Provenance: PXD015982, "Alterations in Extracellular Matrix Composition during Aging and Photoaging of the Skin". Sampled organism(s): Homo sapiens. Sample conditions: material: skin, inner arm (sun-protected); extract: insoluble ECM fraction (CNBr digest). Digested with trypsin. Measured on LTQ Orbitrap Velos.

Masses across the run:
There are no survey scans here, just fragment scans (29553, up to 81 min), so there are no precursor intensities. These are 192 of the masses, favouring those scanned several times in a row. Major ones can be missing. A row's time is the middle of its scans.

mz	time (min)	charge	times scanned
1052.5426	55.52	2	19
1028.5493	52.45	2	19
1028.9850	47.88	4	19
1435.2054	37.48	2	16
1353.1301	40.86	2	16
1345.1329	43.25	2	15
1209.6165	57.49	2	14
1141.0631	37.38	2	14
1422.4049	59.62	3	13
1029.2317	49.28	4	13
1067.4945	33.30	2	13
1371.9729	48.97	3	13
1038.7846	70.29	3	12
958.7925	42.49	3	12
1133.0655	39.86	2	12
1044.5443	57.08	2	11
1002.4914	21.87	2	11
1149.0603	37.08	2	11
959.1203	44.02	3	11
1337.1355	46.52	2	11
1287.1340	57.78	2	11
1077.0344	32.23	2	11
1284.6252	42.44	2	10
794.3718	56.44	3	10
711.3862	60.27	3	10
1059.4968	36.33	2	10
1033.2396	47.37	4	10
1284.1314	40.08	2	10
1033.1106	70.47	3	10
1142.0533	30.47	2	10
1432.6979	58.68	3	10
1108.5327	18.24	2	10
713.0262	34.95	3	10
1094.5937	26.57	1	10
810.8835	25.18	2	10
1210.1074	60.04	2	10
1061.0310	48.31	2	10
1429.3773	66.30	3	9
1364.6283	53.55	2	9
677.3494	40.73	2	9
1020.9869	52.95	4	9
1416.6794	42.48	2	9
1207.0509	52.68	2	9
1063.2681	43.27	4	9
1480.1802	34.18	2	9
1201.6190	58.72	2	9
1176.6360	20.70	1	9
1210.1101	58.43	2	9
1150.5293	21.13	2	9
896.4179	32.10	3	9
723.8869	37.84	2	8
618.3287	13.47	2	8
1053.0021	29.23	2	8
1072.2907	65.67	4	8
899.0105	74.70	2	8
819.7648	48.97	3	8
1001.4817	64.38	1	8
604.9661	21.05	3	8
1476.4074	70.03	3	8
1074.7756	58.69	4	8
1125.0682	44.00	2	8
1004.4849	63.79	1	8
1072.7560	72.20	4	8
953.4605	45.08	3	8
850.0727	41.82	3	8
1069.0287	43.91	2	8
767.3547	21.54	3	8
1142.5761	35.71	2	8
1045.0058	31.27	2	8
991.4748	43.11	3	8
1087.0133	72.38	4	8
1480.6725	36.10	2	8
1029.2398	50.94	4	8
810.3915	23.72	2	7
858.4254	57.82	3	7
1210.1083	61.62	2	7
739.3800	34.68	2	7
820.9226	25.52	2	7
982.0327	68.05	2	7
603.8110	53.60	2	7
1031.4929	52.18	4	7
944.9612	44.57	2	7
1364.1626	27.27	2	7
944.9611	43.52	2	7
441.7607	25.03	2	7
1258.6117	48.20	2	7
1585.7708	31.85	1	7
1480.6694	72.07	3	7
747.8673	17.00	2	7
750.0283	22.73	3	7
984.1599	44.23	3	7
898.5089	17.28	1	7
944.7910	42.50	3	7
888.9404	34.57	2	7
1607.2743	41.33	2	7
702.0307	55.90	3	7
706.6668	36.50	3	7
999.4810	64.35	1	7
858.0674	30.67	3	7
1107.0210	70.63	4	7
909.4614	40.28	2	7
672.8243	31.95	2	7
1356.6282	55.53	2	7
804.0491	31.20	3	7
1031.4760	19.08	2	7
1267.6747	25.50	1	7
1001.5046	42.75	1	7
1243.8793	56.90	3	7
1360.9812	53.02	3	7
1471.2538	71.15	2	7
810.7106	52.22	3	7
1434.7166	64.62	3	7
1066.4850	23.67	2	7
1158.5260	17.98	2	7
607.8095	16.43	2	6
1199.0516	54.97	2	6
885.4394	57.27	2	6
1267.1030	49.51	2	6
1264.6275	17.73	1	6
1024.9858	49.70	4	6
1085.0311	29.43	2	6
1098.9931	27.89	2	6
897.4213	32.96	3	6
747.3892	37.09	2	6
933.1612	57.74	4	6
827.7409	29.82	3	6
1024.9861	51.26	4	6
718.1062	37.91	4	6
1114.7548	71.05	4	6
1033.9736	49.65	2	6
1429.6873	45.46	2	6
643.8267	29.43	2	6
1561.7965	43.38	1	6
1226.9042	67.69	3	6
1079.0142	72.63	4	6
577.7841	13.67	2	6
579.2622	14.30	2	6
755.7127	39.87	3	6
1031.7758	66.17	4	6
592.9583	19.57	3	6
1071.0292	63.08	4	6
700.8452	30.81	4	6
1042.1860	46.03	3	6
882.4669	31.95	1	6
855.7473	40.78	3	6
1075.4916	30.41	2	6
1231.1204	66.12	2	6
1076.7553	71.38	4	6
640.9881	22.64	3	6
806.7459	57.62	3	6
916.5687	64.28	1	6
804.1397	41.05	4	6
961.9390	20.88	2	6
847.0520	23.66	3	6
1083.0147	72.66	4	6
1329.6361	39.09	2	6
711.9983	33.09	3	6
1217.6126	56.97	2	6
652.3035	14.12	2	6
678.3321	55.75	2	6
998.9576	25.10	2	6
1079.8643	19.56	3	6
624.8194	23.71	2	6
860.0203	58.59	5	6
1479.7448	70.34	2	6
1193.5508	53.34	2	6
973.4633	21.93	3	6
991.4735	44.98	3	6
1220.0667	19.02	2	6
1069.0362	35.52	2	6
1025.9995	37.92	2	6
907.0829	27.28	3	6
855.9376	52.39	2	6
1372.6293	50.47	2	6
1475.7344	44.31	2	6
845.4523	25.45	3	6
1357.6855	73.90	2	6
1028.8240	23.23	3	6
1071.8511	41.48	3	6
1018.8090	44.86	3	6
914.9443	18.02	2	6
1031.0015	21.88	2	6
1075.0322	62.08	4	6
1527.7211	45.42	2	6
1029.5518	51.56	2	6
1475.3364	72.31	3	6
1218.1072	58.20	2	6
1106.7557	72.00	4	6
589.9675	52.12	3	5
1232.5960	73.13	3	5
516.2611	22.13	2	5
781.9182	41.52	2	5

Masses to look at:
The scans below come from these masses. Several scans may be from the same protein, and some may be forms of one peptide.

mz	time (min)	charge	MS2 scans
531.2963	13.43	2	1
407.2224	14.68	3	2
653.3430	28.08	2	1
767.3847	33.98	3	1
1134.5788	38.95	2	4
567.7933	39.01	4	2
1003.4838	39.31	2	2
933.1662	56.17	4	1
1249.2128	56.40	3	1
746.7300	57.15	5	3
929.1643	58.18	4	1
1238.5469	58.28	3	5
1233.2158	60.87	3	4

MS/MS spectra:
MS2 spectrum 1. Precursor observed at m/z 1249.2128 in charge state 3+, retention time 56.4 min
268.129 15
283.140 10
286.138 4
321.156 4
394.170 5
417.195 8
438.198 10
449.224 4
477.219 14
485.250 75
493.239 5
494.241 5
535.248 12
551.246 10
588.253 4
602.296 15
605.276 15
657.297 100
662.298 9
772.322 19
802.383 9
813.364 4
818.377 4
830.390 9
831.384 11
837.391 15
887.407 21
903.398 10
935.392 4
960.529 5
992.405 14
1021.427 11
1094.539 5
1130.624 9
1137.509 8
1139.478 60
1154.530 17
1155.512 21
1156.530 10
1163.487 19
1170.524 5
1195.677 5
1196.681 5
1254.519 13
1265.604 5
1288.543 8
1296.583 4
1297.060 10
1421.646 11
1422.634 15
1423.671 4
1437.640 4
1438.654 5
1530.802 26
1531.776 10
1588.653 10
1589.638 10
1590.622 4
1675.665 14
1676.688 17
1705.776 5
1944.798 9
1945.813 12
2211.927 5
Explained peaks: y3 at 485.25, y5 at 657.30, y6 at 772.32, y7 at 935.39, y8 at 992.41, y9 at 1139.48, y10 at 1254.52, y15 at 1675.67, y18 at 1944.80, y19^2 at 1021.43, y21 at 2211.93, b3 at 283.14, b5 at 477.22, b6 at 605.28, b7 at 662.30, b9 at 830.39, b10 at 887.41, b13 at 1154.53, b16 at 1421.65, y2-17 at 321.16, b6-17 at 588.25, b9-17 at 813.36, b13-17 at 1137.51, b27-17^2 at 1156.53, a5 at 449.22, int. GPP(ox) at 268.13, int. P(ox)GPP(ox)G at 438.20, int. PAGPP(ox)G at 493.24, int. PP(ox)GPP(ox)G at 535.25, int. P(ox)GPP(ox)GP(ox) at 551.25, y18+i at 1945.81
Top candidate: GPQGHQGPAGPP(ox)GPP(ox)GP(ox)P(ox)GPP(ox)GVSGGGYDFGYDGDFYR - 0.50; GPQGHQGPAGP(ox)P(ox)GPP(ox)GPP(ox)GPP(ox)GVSGGGYDFGYDGDFYR - 0.15
From: Collagen alpha-2(I) chain (COL1A2, P08123), if the peptide is right

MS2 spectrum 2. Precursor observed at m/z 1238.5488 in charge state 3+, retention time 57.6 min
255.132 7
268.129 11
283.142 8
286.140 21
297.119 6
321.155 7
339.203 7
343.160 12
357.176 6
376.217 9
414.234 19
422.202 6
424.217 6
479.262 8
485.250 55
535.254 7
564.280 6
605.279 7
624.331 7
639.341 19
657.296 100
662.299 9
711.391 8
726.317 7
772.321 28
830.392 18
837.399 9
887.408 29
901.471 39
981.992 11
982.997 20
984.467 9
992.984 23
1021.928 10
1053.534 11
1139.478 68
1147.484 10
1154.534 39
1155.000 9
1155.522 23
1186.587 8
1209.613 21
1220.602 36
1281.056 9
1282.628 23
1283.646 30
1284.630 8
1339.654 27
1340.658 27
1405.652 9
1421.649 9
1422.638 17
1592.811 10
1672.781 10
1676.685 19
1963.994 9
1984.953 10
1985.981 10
Explained peaks: y3 at 485.25, y5 at 657.30, y6 at 772.32, y9 at 1139.48, y22^2 at 1155.00, b3 at 283.14, b6 at 605.28, b7 at 662.30, b9 at 830.39, b10 at 887.41, b11 at 984.47, b13 at 1154.53, b16 at 1405.65, b19 at 1672.78, y2-17 at 321.16, int. GPP(ox) at 268.13, int. P(ox)GPPG at 422.20, int. PGPP(ox)GP(ox) at 535.25
Top candidate: GPQGHQGPAGPP(ox)GPPGPP(ox)GP(ox)PGVSGGGYDFGYDGDFYR - 0.15; GPQGHQGPAGPP(ox)GPPGP(ox)PGPP(ox)GVSGGGYDFGYDGDFYR - 0.15; GPQGHQGPAGPP(ox)GPP(ox)GPPGP(ox)PGVSGGGYDFGYDGDFYR - 0.05
From: Collagen alpha-2(I) chain (COL1A2, P08123), if the peptide is right

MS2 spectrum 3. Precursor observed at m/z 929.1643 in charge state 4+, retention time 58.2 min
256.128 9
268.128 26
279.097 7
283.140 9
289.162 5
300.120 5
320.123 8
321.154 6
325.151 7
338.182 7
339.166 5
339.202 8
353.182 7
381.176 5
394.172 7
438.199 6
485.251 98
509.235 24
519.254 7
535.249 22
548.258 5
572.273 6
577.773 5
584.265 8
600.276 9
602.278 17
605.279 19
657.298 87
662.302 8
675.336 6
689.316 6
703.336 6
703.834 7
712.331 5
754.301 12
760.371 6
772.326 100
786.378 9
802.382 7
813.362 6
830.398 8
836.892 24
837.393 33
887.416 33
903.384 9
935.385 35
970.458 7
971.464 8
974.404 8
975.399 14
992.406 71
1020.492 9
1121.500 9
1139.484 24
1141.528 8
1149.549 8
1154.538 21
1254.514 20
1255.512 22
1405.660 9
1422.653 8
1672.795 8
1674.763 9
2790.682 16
Explained peaks: y2 at 338.18, y3 at 485.25, y4 at 600.28, y5 at 657.30, y6 at 772.33, y7 at 935.39, y8 at 992.41, y9 at 1139.48, y10 at 1254.51, b3 at 283.14, b6 at 605.28, b7 at 662.30, b9 at 830.40, b10 at 887.42, b13 at 1154.54, b13^2 at 577.77, b16 at 1405.66, b16^2 at 703.34, b19 at 1672.80, b19^2 at 836.89, b22^2 at 970.46, y2-17 at 321.15, y8-18 at 974.40, y8-17 at 975.40, b9-17 at 813.36, int. GPP(ox) at 268.13, int. YD at 279.10, int. DFG at 320.12, int. GPP(ox)G at 325.15, int. AGPP(ox) at 339.17, int. P(ox)PGP(ox) at 381.18, int. PP(ox)GPPG at 519.25, int. P(ox)GPPGP(ox) at 535.25, int. PQGHQ at 548.26, b16^2+i at 703.83, b19^2+i at 837.39, y10+i at 1255.51
Top candidate: GPQGHQGPAGPP(ox)GPPGP(ox)PGP(ox)PGVSGGGYDFGYDGDFYR - 0.10; GPQGHQGPAGP(ox)PGPPGPP(ox)GP(ox)PGVSGGGYDFGYDGDFYR - 0.10; GPQGHQGPAGP(ox)PGPPGP(ox)PGPP(ox)GVSGGGYDFGYDGDFYR - 0.10
From: Collagen alpha-2(I) chain (COL1A2, P08123), if the peptide is right

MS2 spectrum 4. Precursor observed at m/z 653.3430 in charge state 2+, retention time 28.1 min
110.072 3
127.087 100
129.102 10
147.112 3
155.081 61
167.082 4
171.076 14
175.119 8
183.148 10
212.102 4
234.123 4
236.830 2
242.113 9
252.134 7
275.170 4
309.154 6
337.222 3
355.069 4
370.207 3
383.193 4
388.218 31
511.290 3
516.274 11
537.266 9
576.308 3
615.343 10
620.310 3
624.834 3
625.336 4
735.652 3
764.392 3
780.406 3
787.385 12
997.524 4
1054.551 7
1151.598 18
Explained peaks: y1 at 147.11, y4 at 388.22, y11 at 997.52, y12 at 1054.55, y13 at 1151.60, y13^2 at 576.31, y14^2 at 624.83, b2 at 155.08, b3 at 252.13, b4 at 309.15, y1-18 at 129.10, y4-18 at 370.21, b3-18 at 234.12, b10-18 at 787.39, a2 at 127.09, int. P(ox)G at 171.08, int. PGS at 242.11, y14^2+i at 625.34
Top candidate: GPPGPP(ox)GSAALPGSK - 0.35
From: Collagen alpha-2(IV) chain (COL4A2, P08572), if the peptide is right

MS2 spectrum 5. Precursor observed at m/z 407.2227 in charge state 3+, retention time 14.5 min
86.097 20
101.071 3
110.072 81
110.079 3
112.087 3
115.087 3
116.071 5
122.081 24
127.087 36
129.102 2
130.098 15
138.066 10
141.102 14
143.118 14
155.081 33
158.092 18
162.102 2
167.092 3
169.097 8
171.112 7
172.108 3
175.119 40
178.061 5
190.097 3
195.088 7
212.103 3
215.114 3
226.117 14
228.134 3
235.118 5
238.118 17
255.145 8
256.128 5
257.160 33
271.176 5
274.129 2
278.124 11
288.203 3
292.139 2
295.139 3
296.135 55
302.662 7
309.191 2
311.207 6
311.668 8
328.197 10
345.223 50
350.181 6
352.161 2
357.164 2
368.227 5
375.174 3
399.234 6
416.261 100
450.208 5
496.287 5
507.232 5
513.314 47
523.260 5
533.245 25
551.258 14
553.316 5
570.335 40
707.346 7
Explained peaks: y1 at 175.12, y2 at 288.20, y3 at 345.22, y4 at 416.26, y5 at 513.31, y5^2 at 257.16, y6 at 570.34, b3 at 296.14, b5 at 450.21, b6 at 551.26, b8 at 707.35, y1-17 at 158.09, y2-17 at 271.18, y3-17 at 328.20, y4-17 at 399.23, y5-17 at 496.29, b3-18 at 278.12, b4-18 at 375.17, b6-18 at 533.25, a6 at 523.26, int. PG-28 at 127.09, int. PA-28 at 141.10, int. GI-28 at 143.12, int. PG at 155.08, int. GH-28 at 167.09, int. PA at 169.10, int. GI at 171.11, int. GH at 195.09, int. GPA at 226.12, int. HP at 235.12, int. PGT-18 at 238.12, int. PGT at 256.13, int. GHP at 292.14, imm L/I at 86.10, imm H at 110.07, imm R-17 at 112.09
Top candidate: TGHPGTVGPAGIR - 0.99
From: Collagen alpha-2(I) chain (COL1A2, P08123)

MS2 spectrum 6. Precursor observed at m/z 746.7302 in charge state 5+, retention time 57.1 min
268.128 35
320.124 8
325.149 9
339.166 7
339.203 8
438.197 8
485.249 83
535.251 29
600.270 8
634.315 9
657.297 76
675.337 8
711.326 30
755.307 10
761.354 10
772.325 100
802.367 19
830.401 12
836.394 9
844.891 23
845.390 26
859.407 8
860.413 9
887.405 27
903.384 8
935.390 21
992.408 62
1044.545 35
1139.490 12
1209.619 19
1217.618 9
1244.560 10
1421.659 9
Explained peaks: y3 at 485.25, y4 at 600.27, y5 at 657.30, y6 at 772.33, y7 at 935.39, y8 at 992.41, y9 at 1139.49, b9 at 830.40, b10 at 887.41, b16 at 1421.66, b16^2 at 711.33, b19^2 at 844.89, y6-17 at 755.31, b19-17^2 at 836.39, int. GPP(ox) at 268.13, int. DFG at 320.12, int. GPP(ox)G at 325.15, int. AGPP(ox) at 339.17, int. P(ox)GPP(ox)G at 438.20, int. PP(ox)GPP(ox)G at 535.25, b19^2+i at 845.39
Top candidate: GPQGHQGPAGPP(ox)GPP(ox)GP(ox)PGP(ox)PGVSGGGYDFGYDGDFYR - 0.10; GPQGHQGPAGP(ox)P(ox)GPPGPP(ox)GP(ox)PGVSGGGYDFGYDGDFYR - 0.10; GPQGHQGPAGP(ox)P(ox)GPPGP(ox)PGPP(ox)GVSGGGYDFGYDGDFYR - 0.10
From: Collagen alpha-2(I) chain (COL1A2, P08123), if the peptide is right

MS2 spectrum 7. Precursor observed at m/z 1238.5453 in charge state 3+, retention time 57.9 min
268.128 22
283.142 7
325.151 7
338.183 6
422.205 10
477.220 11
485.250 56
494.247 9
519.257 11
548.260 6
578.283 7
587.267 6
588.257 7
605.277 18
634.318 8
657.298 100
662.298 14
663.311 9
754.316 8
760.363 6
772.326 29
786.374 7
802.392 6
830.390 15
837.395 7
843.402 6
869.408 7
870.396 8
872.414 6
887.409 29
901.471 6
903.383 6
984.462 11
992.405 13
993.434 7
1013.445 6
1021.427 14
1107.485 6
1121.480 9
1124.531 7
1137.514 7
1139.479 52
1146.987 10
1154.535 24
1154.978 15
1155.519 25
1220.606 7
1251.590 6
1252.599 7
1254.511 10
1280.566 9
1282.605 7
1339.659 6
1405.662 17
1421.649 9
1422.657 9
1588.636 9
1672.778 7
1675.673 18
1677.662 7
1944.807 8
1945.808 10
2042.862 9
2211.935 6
Explained peaks: y2 at 338.18, y3 at 485.25, y5 at 657.30, y6 at 772.33, y8 at 992.41, y9 at 1139.48, y10 at 1254.51, y14 at 1588.64, y15 at 1675.67, y18 at 1944.81, y19^2 at 1021.43, y21 at 2211.94, y22^2 at 1154.98, y25^2 at 1280.57, b3 at 283.14, b5 at 477.22, b6 at 605.28, b7 at 662.30, b9 at 830.39, b10 at 887.41, b11 at 984.46, b13 at 1154.54, b14 at 1251.59, b16 at 1405.66, b19 at 1672.78, y6-18 at 754.32, y9-18 at 1121.48, b6-18 at 587.27, b6-17 at 588.26, b10-18 at 869.41, b10-17 at 870.40, b13-17 at 1137.51, a9 at 802.39, int. GPP(ox) at 268.13, int. GPP(ox)G at 325.15, int. P(ox)GPPG at 422.21, int. PP(ox)GPPG at 519.26, int. PQGHQ at 548.26, b14+i at 1252.60, y18+i at 1945.81
Top candidate: GPQGHQGPAGPP(ox)GPPGPP(ox)GPP(ox)GVSGGGYDFGYDGDFYR - 0.60; GPQGHQGPAGPP(ox)GPP(ox)GPPGPP(ox)GVSGGGYDFGYDGDFYR - 0.10
From: Collagen alpha-2(I) chain (COL1A2, P08123), if the peptide is right

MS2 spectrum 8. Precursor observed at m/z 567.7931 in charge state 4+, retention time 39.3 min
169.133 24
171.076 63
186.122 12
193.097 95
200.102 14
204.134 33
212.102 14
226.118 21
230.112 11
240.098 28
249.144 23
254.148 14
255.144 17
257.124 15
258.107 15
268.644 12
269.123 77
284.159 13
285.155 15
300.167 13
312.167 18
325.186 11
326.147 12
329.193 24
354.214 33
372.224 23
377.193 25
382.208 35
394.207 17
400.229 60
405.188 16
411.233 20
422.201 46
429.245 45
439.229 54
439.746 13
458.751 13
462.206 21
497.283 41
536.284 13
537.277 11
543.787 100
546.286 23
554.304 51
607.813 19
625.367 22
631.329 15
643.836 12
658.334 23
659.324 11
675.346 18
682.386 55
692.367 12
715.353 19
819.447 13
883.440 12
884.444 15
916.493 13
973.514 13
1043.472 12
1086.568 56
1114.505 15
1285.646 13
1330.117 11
Explained peaks: y2 at 204.13, y4 at 372.22, y5 at 429.25, y7 at 625.37, y8 at 682.39, y9 at 819.45, y10 at 916.49, y10^2 at 458.75, y11 at 973.51, y12 at 1086.57, y12^2 at 543.79, y14^2 at 607.81, y15 at 1285.65, y19^3 at 537.28, b7 at 659.32, y2-18 at 186.12, y4-18 at 354.21, a2 at 193.10, int. GAA at 200.10, int. GPA at 226.12, int. GPV at 254.15, int. GAAG at 257.12, int. PGN at 269.12, int. GNI at 285.16, int. PVGA at 325.19, int. PGNI at 382.21, int. P(ox)GPH at 405.19, int. PGNIG at 439.23, int. P(ox)GPHG at 462.21, int. PGNIGP at 536.28
Top candidate: GYPGNIGPVGAAGAP(ox)GPHGPVGPAGK - 0.40
From: Collagen alpha-2(I) chain (COL1A2, P08123), if the peptide is right

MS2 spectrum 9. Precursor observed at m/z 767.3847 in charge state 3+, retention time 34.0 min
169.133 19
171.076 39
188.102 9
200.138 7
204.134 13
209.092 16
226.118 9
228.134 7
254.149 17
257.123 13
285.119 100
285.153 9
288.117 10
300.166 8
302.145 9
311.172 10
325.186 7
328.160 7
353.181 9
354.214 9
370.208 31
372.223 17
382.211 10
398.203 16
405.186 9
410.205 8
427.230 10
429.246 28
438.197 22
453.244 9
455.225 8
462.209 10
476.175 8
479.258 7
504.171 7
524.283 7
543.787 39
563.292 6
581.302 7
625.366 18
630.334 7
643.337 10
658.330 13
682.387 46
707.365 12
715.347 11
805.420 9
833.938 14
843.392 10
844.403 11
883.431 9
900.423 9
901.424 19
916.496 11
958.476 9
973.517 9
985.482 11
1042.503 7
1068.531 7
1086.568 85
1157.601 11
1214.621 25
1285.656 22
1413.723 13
Explained peaks: y2 at 204.13, y4 at 372.22, y5 at 429.25, y7 at 625.37, y8 at 682.39, y10 at 916.50, y11 at 973.52, y12 at 1086.57, y12^2 at 543.79, y13 at 1157.60, y14 at 1214.62, y15 at 1285.66, y15^2 at 643.34, y17 at 1413.72, y17^2 at 707.37, y4-18 at 354.21, int. GPA at 226.12, int. VGA at 228.13, int. GPV at 254.15, int. GAAG at 257.12, int. P(ox)GN at 285.12, int. GNI at 285.15, int. GPVG at 311.17, int. VGPA at 325.19, int. P(ox)GNI at 398.20, int. P(ox)GPH at 405.19, int. P(ox)GNIG at 455.23, int. P(ox)GPHG at 462.21, int. PVGPAG at 479.26
Top candidate: GYP(ox)GNIGP(ox)VGAAGAP(ox)GPHGPVGPAGK - 0.35
From: Collagen alpha-2(I) chain (COL1A2, P08123), if the peptide is right

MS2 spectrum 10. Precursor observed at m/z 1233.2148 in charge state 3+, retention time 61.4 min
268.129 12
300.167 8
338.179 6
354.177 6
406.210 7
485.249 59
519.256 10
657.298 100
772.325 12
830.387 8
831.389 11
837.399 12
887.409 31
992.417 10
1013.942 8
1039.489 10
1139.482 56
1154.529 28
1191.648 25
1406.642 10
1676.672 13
Explained peaks: y2 at 338.18, y3 at 485.25, y5 at 657.30, y6 at 772.33, y8 at 992.42, y9 at 1139.48, b9 at 830.39, b10 at 887.41, b13 at 1154.53, int. GPP(ox) at 268.13, int. QGPA at 354.18, int. PGPPG at 406.21, int. PP(ox)GPPG at 519.26
Top candidate: GPQGHQGPAGPP(ox)GPP(ox)GPPGPPGVSGGGYDFGYDGDFYR - 0.10; GPQGHQGPAGPP(ox)GPPGPPGPP(ox)GVSGGGYDFGYDGDFYR - 0.10; GPQGHQGPAGPP(ox)GPPGPP(ox)GPPGVSGGGYDFGYDGDFYR - 0.10
From: Collagen alpha-2(I) chain (COL1A2, P08123), if the peptide is right

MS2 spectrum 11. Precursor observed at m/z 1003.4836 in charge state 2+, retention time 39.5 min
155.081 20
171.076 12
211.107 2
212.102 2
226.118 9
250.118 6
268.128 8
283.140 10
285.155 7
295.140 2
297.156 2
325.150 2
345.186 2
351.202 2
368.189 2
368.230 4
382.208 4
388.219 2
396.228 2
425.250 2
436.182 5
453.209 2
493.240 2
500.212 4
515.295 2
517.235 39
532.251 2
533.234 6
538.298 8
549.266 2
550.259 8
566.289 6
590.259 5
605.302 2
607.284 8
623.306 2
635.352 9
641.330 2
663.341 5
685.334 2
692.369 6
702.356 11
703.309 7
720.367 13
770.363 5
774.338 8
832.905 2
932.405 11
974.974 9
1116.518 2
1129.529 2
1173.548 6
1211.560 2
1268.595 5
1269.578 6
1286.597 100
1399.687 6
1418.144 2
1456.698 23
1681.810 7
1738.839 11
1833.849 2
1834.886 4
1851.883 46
Explained peaks: y4 at 388.22, y14 at 1399.69, y15 at 1456.70, y17 at 1681.81, y18 at 1738.84, y19 at 1851.88, y20^2 at 974.97, b2 at 155.08, b3 at 268.13, b4 at 325.15, b6 at 550.26, b7 at 607.28, b12 at 1116.52, b13 at 1173.55, y17-17^2 at 832.91, y19-18 at 1833.85, y19-17 at 1834.89, b3-18 at 250.12, b6-18 at 532.25, b6-17 at 533.23, b7-17 at 590.26, a4 at 297.16, int. GPQ at 283.14, int. P(ox)GPQG at 453.21, int. PP(ox)GPQ at 493.24
Top candidate: GPP(ox)GPQGPP(ox)GEIGFP(ox)GQP(ox)GAK - 0.35
From: Collagen alpha-1(IV) chain (COL4A1, P02462), if the peptide is right

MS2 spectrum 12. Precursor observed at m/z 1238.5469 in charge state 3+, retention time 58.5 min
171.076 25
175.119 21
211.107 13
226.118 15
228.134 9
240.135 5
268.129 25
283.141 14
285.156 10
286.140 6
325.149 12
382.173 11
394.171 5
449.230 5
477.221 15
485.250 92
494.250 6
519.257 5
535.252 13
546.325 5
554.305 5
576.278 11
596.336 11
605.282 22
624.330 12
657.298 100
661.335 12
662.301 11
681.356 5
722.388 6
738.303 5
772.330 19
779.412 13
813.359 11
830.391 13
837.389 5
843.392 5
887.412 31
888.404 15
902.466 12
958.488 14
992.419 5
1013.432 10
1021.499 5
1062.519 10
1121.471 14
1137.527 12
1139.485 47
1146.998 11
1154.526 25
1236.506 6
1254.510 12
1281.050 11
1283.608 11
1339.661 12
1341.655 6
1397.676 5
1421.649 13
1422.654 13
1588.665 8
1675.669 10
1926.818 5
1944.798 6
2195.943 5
Explained peaks: y1 at 175.12, y3 at 485.25, y5 at 657.30, y6 at 772.33, y8 at 992.42, y9 at 1139.49, y10 at 1254.51, y15 at 1675.67, y19^2 at 1013.43, y21 at 2195.94, y22^2 at 1147.00, b3 at 283.14, b5 at 477.22, b6 at 605.28, b7 at 662.30, b9 at 830.39, b10 at 887.41, b13 at 1154.53, b16 at 1421.65, y9-18 at 1121.47, y10-18 at 1236.51, b9-17 at 813.36, b13-17 at 1137.53, int. P(ox)G at 171.08, int. PP(ox) at 211.11, int. PQ at 226.12, int. GPP(ox) at 268.13, int. GPP(ox)G at 325.15, int. PP(ox)GPPG at 519.26, int. PP(ox)GPP(ox)G at 535.25, b16+i at 1422.65
Top candidate: GPQGHQGPAGPP(ox)GPP(ox)GPP(ox)GPPGVSGGGYDFGYDGDFYR - 0.65
From: Collagen alpha-2(I) chain (COL1A2, P08123), if the peptide is right

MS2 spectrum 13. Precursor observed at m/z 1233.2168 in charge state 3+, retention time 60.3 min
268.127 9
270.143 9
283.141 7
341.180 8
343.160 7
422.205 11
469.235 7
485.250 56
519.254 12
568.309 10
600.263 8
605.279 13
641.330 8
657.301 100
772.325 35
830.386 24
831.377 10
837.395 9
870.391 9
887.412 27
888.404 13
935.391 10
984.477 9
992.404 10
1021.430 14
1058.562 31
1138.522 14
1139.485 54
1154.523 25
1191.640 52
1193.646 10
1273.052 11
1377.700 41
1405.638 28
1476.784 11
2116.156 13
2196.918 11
Explained peaks: y3 at 485.25, y5 at 657.30, y6 at 772.33, y7 at 935.39, y8 at 992.40, y9 at 1139.49, y19^2 at 1021.43, b3 at 283.14, b6 at 605.28, b9 at 830.39, b10 at 887.41, b11 at 984.48, b13 at 1154.52, b16 at 1405.64, b10-17 at 870.39, int. GPP(ox) at 268.13, int. P(ox)GV at 270.14, int. P(ox)GPPG at 422.21, int. PP(ox)GPPG at 519.25
Top candidate: GPQGHQGPAGPP(ox)GPPGPPGPP(ox)GVSGGGYDFGYDGDFYR - 0.20; GPQGHQGPAGPPGPP(ox)GPPGPP(ox)GVSGGGYDFGYDGDFYR - 0.10
From: Collagen alpha-2(I) chain (COL1A2, P08123), if the peptide is right

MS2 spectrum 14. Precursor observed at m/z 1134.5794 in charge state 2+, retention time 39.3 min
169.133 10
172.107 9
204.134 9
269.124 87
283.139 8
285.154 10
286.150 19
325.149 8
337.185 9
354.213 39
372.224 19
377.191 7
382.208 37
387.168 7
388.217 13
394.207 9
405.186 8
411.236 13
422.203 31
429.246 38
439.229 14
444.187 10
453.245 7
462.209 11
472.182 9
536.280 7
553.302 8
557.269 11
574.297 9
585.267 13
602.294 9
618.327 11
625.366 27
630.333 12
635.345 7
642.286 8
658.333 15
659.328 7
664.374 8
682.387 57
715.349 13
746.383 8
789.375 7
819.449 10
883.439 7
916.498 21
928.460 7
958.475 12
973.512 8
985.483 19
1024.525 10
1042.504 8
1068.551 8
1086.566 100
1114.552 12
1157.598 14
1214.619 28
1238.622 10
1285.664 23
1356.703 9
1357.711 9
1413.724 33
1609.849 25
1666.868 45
Explained peaks: y2 at 204.13, y4 at 372.22, y5 at 429.25, y7 at 625.37, y8 at 682.39, y9 at 819.45, y10 at 916.50, y11 at 973.51, y12 at 1086.57, y13 at 1157.60, y14 at 1214.62, y15 at 1285.66, y16 at 1356.70, y17 at 1413.72, y19 at 1609.85, y20 at 1666.87, y24^2 at 1024.53, b6 at 602.29, y4-18 at 354.21, b5-17 at 472.18, b6-17 at 585.27, b7-17 at 642.29, a6 at 574.30, int. PGN at 269.12, int. GPAG at 283.14, int. GNI at 285.15, int. PGNI at 382.21, int. P(ox)GPH at 405.19, int. PGNIG at 439.23, int. PVGAAG at 453.25, int. P(ox)GPHG at 462.21, int. PGNIGP at 536.28, y16+i at 1357.71
Top candidate: GYPGNIGPVGAAGAP(ox)GPHGPVGPAGK - 0.90
From: Collagen alpha-2(I) chain (COL1A2, P08123)

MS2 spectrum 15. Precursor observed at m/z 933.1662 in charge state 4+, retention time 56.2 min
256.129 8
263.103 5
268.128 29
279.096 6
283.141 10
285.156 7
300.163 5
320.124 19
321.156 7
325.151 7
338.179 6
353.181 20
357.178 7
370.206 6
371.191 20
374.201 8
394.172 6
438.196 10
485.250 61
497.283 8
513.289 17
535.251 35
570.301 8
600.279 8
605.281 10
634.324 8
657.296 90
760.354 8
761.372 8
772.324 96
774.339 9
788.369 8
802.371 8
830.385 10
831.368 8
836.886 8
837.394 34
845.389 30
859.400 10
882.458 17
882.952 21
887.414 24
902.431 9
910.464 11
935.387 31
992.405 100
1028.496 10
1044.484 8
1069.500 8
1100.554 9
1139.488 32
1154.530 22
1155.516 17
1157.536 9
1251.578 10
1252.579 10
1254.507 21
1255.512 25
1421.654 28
Explained peaks: y2 at 338.18, y3 at 485.25, y4 at 600.28, y5 at 657.30, y6 at 772.32, y7 at 935.39, y8 at 992.41, y9 at 1139.49, y10 at 1254.51, b3 at 283.14, b6 at 605.28, b9 at 830.39, b10 at 887.41, b13 at 1154.53, b14 at 1251.58, b16 at 1421.65, b19^2 at 836.89, y2-17 at 321.16, int. DF at 263.10, int. GPP(ox) at 268.13, int. YD at 279.10, int. DFG at 320.12, int. GPP(ox)G at 325.15, int. P(ox)GVS at 357.18, int. P(ox)GPP(ox)G at 438.20, int. PP(ox)GPP(ox)G at 535.25, b14+i at 1252.58, y10+i at 1255.51
Top candidate: GPQGHQGPAGPP(ox)GPP(ox)GPPGP(ox)P(ox)GVSGGGYDFGYDGDFYR - 0.25; GPQGHQGPAGP(ox)PGPP(ox)GPP(ox)GPP(ox)GVSGGGYDFGYDGDFYR - 0.10
From: Collagen alpha-2(I) chain (COL1A2, P08123), if the peptide is right

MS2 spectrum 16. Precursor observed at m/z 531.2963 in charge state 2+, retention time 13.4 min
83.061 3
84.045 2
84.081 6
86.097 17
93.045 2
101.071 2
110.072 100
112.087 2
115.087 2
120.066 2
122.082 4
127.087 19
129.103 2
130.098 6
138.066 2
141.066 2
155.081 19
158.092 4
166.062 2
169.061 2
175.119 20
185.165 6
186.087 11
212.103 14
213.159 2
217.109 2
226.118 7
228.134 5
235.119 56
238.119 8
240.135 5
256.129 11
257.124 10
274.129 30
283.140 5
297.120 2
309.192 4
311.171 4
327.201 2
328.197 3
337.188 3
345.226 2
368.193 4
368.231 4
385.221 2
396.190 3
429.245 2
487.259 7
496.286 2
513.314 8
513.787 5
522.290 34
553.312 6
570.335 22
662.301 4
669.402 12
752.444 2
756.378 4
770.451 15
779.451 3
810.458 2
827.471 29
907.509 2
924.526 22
Against scan 5, the neutral mass is about 158.07 Da lighter. Recurring here: scan 5's y1, y3, y5 and y6.
Explained peaks: y1 at 175.12, y3 at 345.23, y5 at 513.31, y6 at 570.34, y7 at 669.40, y8 at 770.45, y9 at 827.47, y10 at 924.53, b2 at 235.12, y1-17 at 158.09, y3-17 at 328.20, y5-17 at 496.29, y6-17 at 553.31, y8-18 at 752.44, b2-18 at 217.11, b3-18 at 274.13, b9-18 at 756.38, prec-18^2 at 522.29, int. PG-28 at 127.09, int. PG at 155.08, int. GPA at 226.12, int. PGT-18 at 238.12, int. PGT at 256.13, int. GPAG at 283.14, imm L/I at 86.10, imm H at 110.07, imm R-17 at 112.09
Top candidate: HPGTVGPAGIR - 0.99
From: Collagen alpha-2(I) chain (COL1A2, P08123)

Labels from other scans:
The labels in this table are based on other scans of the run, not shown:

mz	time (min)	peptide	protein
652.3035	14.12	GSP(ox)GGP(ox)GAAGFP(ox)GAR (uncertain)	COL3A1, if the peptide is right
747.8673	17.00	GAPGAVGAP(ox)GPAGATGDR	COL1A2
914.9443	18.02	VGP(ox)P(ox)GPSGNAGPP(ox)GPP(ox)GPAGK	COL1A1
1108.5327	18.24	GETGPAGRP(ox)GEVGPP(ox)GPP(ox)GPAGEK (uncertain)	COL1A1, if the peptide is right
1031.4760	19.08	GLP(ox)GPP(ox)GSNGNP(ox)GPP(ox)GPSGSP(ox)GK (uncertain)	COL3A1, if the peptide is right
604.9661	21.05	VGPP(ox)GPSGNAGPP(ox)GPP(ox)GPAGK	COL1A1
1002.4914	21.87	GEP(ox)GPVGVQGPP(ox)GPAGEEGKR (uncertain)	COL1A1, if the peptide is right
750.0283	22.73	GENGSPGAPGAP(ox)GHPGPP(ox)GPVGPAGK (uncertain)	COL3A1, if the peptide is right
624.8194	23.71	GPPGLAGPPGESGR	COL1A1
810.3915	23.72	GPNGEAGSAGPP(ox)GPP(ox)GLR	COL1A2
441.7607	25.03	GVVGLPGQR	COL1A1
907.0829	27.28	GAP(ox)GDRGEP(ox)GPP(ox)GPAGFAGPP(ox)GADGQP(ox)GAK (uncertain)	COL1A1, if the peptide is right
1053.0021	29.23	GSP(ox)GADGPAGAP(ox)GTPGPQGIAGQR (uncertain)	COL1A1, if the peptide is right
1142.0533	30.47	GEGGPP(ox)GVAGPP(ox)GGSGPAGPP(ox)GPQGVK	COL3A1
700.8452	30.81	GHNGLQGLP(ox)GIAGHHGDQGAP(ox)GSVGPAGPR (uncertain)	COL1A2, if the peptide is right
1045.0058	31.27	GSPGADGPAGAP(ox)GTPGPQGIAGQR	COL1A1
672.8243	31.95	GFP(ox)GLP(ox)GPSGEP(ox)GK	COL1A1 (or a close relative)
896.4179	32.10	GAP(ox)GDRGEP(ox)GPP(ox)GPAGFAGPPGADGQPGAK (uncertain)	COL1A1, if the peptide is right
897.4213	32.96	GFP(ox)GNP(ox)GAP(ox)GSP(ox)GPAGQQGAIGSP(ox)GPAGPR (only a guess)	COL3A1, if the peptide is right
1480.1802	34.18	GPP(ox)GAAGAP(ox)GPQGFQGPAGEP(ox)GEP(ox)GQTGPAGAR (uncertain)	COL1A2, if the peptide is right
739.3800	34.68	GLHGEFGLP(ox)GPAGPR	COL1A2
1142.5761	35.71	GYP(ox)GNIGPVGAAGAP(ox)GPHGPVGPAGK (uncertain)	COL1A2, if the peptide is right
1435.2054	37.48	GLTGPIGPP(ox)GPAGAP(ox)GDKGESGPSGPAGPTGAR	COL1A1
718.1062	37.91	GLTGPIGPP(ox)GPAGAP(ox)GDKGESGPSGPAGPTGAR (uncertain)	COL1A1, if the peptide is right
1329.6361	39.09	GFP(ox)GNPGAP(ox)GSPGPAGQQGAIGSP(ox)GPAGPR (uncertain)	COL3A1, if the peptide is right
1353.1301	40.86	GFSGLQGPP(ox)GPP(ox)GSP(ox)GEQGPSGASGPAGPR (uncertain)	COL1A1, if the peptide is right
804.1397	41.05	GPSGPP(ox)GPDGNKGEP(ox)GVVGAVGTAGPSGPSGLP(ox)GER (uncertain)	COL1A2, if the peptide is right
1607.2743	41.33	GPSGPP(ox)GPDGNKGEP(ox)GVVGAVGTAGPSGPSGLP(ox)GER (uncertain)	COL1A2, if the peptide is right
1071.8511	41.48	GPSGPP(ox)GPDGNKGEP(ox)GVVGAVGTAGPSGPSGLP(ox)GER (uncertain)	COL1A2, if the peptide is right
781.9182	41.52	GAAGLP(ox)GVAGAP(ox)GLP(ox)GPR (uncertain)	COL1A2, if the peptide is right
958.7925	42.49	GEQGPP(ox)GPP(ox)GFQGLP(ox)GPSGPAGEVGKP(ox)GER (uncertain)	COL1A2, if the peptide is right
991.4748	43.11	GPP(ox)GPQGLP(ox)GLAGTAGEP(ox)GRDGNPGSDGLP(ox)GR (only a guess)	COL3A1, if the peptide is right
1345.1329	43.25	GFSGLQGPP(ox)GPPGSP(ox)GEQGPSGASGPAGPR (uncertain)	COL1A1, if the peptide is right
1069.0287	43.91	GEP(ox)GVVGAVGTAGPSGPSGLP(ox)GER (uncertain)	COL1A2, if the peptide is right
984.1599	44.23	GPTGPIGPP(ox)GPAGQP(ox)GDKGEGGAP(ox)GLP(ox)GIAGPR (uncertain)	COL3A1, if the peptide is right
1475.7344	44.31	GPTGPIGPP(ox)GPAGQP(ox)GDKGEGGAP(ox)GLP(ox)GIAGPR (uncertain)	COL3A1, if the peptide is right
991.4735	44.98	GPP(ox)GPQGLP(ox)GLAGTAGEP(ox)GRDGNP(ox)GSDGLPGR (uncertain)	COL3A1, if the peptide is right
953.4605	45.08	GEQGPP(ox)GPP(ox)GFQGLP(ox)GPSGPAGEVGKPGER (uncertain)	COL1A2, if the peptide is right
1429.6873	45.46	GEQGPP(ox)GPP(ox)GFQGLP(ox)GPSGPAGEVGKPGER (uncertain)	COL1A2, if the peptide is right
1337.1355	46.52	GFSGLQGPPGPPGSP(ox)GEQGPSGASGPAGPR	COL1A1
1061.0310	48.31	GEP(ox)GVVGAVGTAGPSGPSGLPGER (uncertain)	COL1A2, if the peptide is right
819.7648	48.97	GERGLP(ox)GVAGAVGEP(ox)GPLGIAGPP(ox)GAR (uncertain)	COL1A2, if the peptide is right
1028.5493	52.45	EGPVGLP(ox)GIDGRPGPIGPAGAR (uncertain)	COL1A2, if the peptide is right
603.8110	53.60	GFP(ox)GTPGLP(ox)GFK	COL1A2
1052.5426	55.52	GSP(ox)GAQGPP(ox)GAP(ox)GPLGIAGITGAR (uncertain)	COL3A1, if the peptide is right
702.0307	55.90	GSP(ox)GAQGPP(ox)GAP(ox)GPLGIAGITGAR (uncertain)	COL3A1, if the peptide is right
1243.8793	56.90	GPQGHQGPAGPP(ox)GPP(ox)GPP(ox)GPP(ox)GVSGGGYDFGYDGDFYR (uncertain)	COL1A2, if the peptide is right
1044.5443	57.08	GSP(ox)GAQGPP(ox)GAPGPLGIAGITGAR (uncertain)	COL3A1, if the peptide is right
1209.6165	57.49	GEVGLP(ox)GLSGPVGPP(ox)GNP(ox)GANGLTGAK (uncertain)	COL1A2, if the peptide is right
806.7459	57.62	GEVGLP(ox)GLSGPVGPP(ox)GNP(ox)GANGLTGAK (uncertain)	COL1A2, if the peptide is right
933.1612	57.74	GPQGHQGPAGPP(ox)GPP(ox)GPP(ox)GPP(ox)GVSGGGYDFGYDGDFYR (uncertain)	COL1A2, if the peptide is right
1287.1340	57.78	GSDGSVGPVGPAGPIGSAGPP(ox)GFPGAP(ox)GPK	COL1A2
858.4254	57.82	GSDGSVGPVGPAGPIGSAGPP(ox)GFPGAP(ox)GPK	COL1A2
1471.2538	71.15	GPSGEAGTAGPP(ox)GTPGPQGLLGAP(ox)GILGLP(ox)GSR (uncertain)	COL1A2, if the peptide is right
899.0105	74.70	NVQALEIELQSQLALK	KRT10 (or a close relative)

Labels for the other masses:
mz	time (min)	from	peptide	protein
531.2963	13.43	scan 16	HPGTVGPAGIR	COL1A2
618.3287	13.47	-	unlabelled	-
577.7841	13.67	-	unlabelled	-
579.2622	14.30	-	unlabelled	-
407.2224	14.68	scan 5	TGHPGTVGPAGIR	COL1A2
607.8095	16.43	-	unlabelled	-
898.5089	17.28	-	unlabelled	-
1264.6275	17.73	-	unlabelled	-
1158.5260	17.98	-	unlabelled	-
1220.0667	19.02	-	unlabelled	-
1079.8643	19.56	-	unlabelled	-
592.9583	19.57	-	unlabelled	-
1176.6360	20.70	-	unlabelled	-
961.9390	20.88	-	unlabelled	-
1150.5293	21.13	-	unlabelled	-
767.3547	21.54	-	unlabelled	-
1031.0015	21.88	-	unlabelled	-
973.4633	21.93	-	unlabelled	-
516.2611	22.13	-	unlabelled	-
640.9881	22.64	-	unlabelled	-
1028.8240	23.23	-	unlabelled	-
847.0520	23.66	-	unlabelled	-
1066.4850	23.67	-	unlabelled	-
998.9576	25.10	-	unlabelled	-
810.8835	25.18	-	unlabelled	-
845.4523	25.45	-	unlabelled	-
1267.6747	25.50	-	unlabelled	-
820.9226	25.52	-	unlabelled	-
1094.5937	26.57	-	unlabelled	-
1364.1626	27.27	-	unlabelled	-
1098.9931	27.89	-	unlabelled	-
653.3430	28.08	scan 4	GPPGPP(ox)GSAALPGSK (only a guess)	COL4A2, if the peptide is right
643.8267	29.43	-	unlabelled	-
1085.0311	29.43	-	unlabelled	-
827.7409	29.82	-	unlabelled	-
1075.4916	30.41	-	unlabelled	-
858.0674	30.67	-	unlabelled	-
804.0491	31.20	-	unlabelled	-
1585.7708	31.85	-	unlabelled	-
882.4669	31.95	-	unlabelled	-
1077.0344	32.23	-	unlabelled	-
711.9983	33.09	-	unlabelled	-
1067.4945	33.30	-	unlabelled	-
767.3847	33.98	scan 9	GYP(ox)GNIGP(ox)VGAAGAP(ox)GPHGPVGPAGK (only a guess)	COL1A2, if the peptide is right
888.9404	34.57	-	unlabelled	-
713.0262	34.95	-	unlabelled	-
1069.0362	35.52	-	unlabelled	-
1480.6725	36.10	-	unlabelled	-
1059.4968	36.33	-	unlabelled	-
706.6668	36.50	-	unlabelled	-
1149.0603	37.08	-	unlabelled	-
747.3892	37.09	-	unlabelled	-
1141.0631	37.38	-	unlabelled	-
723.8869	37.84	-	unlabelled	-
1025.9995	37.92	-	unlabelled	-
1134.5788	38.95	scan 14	GYPGNIGPVGAAGAP(ox)GPHGPVGPAGK	COL1A2
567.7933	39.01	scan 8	GYPGNIGPVGAAGAP(ox)GPHGPVGPAGK (only a guess)	COL1A2, if the peptide is right
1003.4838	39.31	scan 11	GPP(ox)GPQGPP(ox)GEIGFP(ox)GQP(ox)GAK (only a guess)	COL4A1, if the peptide is right
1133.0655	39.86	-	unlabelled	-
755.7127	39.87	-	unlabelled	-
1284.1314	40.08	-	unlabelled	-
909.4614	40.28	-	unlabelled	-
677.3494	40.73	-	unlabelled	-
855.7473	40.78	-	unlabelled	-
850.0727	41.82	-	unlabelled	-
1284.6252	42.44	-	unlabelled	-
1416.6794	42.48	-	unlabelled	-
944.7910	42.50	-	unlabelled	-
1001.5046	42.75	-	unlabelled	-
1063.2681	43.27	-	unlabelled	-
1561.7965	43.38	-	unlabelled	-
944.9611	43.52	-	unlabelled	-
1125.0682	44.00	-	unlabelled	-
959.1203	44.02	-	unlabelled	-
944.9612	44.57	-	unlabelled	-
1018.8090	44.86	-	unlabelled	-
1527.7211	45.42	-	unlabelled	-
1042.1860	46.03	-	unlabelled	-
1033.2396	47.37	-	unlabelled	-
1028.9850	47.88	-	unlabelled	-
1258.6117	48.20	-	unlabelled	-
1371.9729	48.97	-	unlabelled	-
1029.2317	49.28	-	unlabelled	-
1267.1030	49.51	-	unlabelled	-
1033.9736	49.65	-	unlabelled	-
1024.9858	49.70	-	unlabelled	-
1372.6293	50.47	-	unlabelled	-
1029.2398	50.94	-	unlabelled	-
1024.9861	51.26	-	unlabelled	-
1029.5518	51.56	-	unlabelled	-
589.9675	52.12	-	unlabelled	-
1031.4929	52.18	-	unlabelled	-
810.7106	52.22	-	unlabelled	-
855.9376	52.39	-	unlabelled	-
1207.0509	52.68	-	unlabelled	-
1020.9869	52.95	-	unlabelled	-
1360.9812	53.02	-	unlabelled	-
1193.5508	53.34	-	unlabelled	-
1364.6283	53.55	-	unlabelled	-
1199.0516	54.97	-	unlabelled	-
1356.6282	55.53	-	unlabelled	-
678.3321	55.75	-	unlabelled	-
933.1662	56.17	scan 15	GPQGHQGPAGPP(ox)GPP(ox)GPPGP(ox)P(ox)GVSGGGYDFGYDGDFYR (only a guess)	COL1A2, if the peptide is right
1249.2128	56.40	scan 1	GPQGHQGPAGPP(ox)GPP(ox)GP(ox)P(ox)GPP(ox)GVSGGGYDFGYDGDFYR (only a guess)	COL1A2, if the peptide is right
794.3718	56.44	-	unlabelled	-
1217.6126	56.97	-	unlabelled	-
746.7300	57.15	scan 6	GPQGHQGPAGPP(ox)GPP(ox)GP(ox)PGP(ox)PGVSGGGYDFGYDGDFYR (only a guess)	COL1A2, if the peptide is right
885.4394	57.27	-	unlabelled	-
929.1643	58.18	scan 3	GPQGHQGPAGPP(ox)GPPGP(ox)PGP(ox)PGVSGGGYDFGYDGDFYR (only a guess)	COL1A2, if the peptide is right
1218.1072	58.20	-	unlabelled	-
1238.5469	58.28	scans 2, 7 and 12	GPQGHQGPAGPP(ox)GPP(ox)GPP(ox)GPPGVSGGGYDFGYDGDFYR (uncertain)	COL1A2, if the peptide is right
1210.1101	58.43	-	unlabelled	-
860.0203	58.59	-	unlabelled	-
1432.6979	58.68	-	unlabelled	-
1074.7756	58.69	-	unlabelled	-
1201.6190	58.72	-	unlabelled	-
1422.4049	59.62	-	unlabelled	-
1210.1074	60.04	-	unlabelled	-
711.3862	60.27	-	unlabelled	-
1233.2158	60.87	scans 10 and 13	GPQGHQGPAGPP(ox)GPPGPPGPP(ox)GVSGGGYDFGYDGDFYR (only a guess)	COL1A2, if the peptide is right
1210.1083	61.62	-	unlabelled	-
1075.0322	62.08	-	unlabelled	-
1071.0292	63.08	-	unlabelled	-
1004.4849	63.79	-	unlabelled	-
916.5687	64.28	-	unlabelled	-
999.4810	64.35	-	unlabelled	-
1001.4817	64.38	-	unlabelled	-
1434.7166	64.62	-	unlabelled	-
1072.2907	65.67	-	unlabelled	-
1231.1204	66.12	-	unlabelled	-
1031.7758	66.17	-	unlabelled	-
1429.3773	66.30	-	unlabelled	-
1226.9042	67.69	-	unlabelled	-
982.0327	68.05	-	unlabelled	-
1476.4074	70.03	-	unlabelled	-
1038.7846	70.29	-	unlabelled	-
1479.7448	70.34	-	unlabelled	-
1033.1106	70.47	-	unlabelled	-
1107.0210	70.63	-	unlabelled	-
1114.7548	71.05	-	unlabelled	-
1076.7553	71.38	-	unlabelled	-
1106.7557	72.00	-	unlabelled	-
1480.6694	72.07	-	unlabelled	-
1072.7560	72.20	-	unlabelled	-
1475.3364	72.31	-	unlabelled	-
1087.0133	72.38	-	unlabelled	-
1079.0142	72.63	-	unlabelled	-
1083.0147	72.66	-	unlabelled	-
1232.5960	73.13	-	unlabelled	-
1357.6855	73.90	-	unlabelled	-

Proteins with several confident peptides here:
- Scans 5, 14 and 16: 3 peptides of Collagen alpha-2(I) chain (COL1A2, P08123). These scans cover residues 949-974 and 1068-1080 of its 1366 residues. Scans 1, 2, 3, 6, 7, 8, 9, 10, 12, 13 and 15 may belong here too.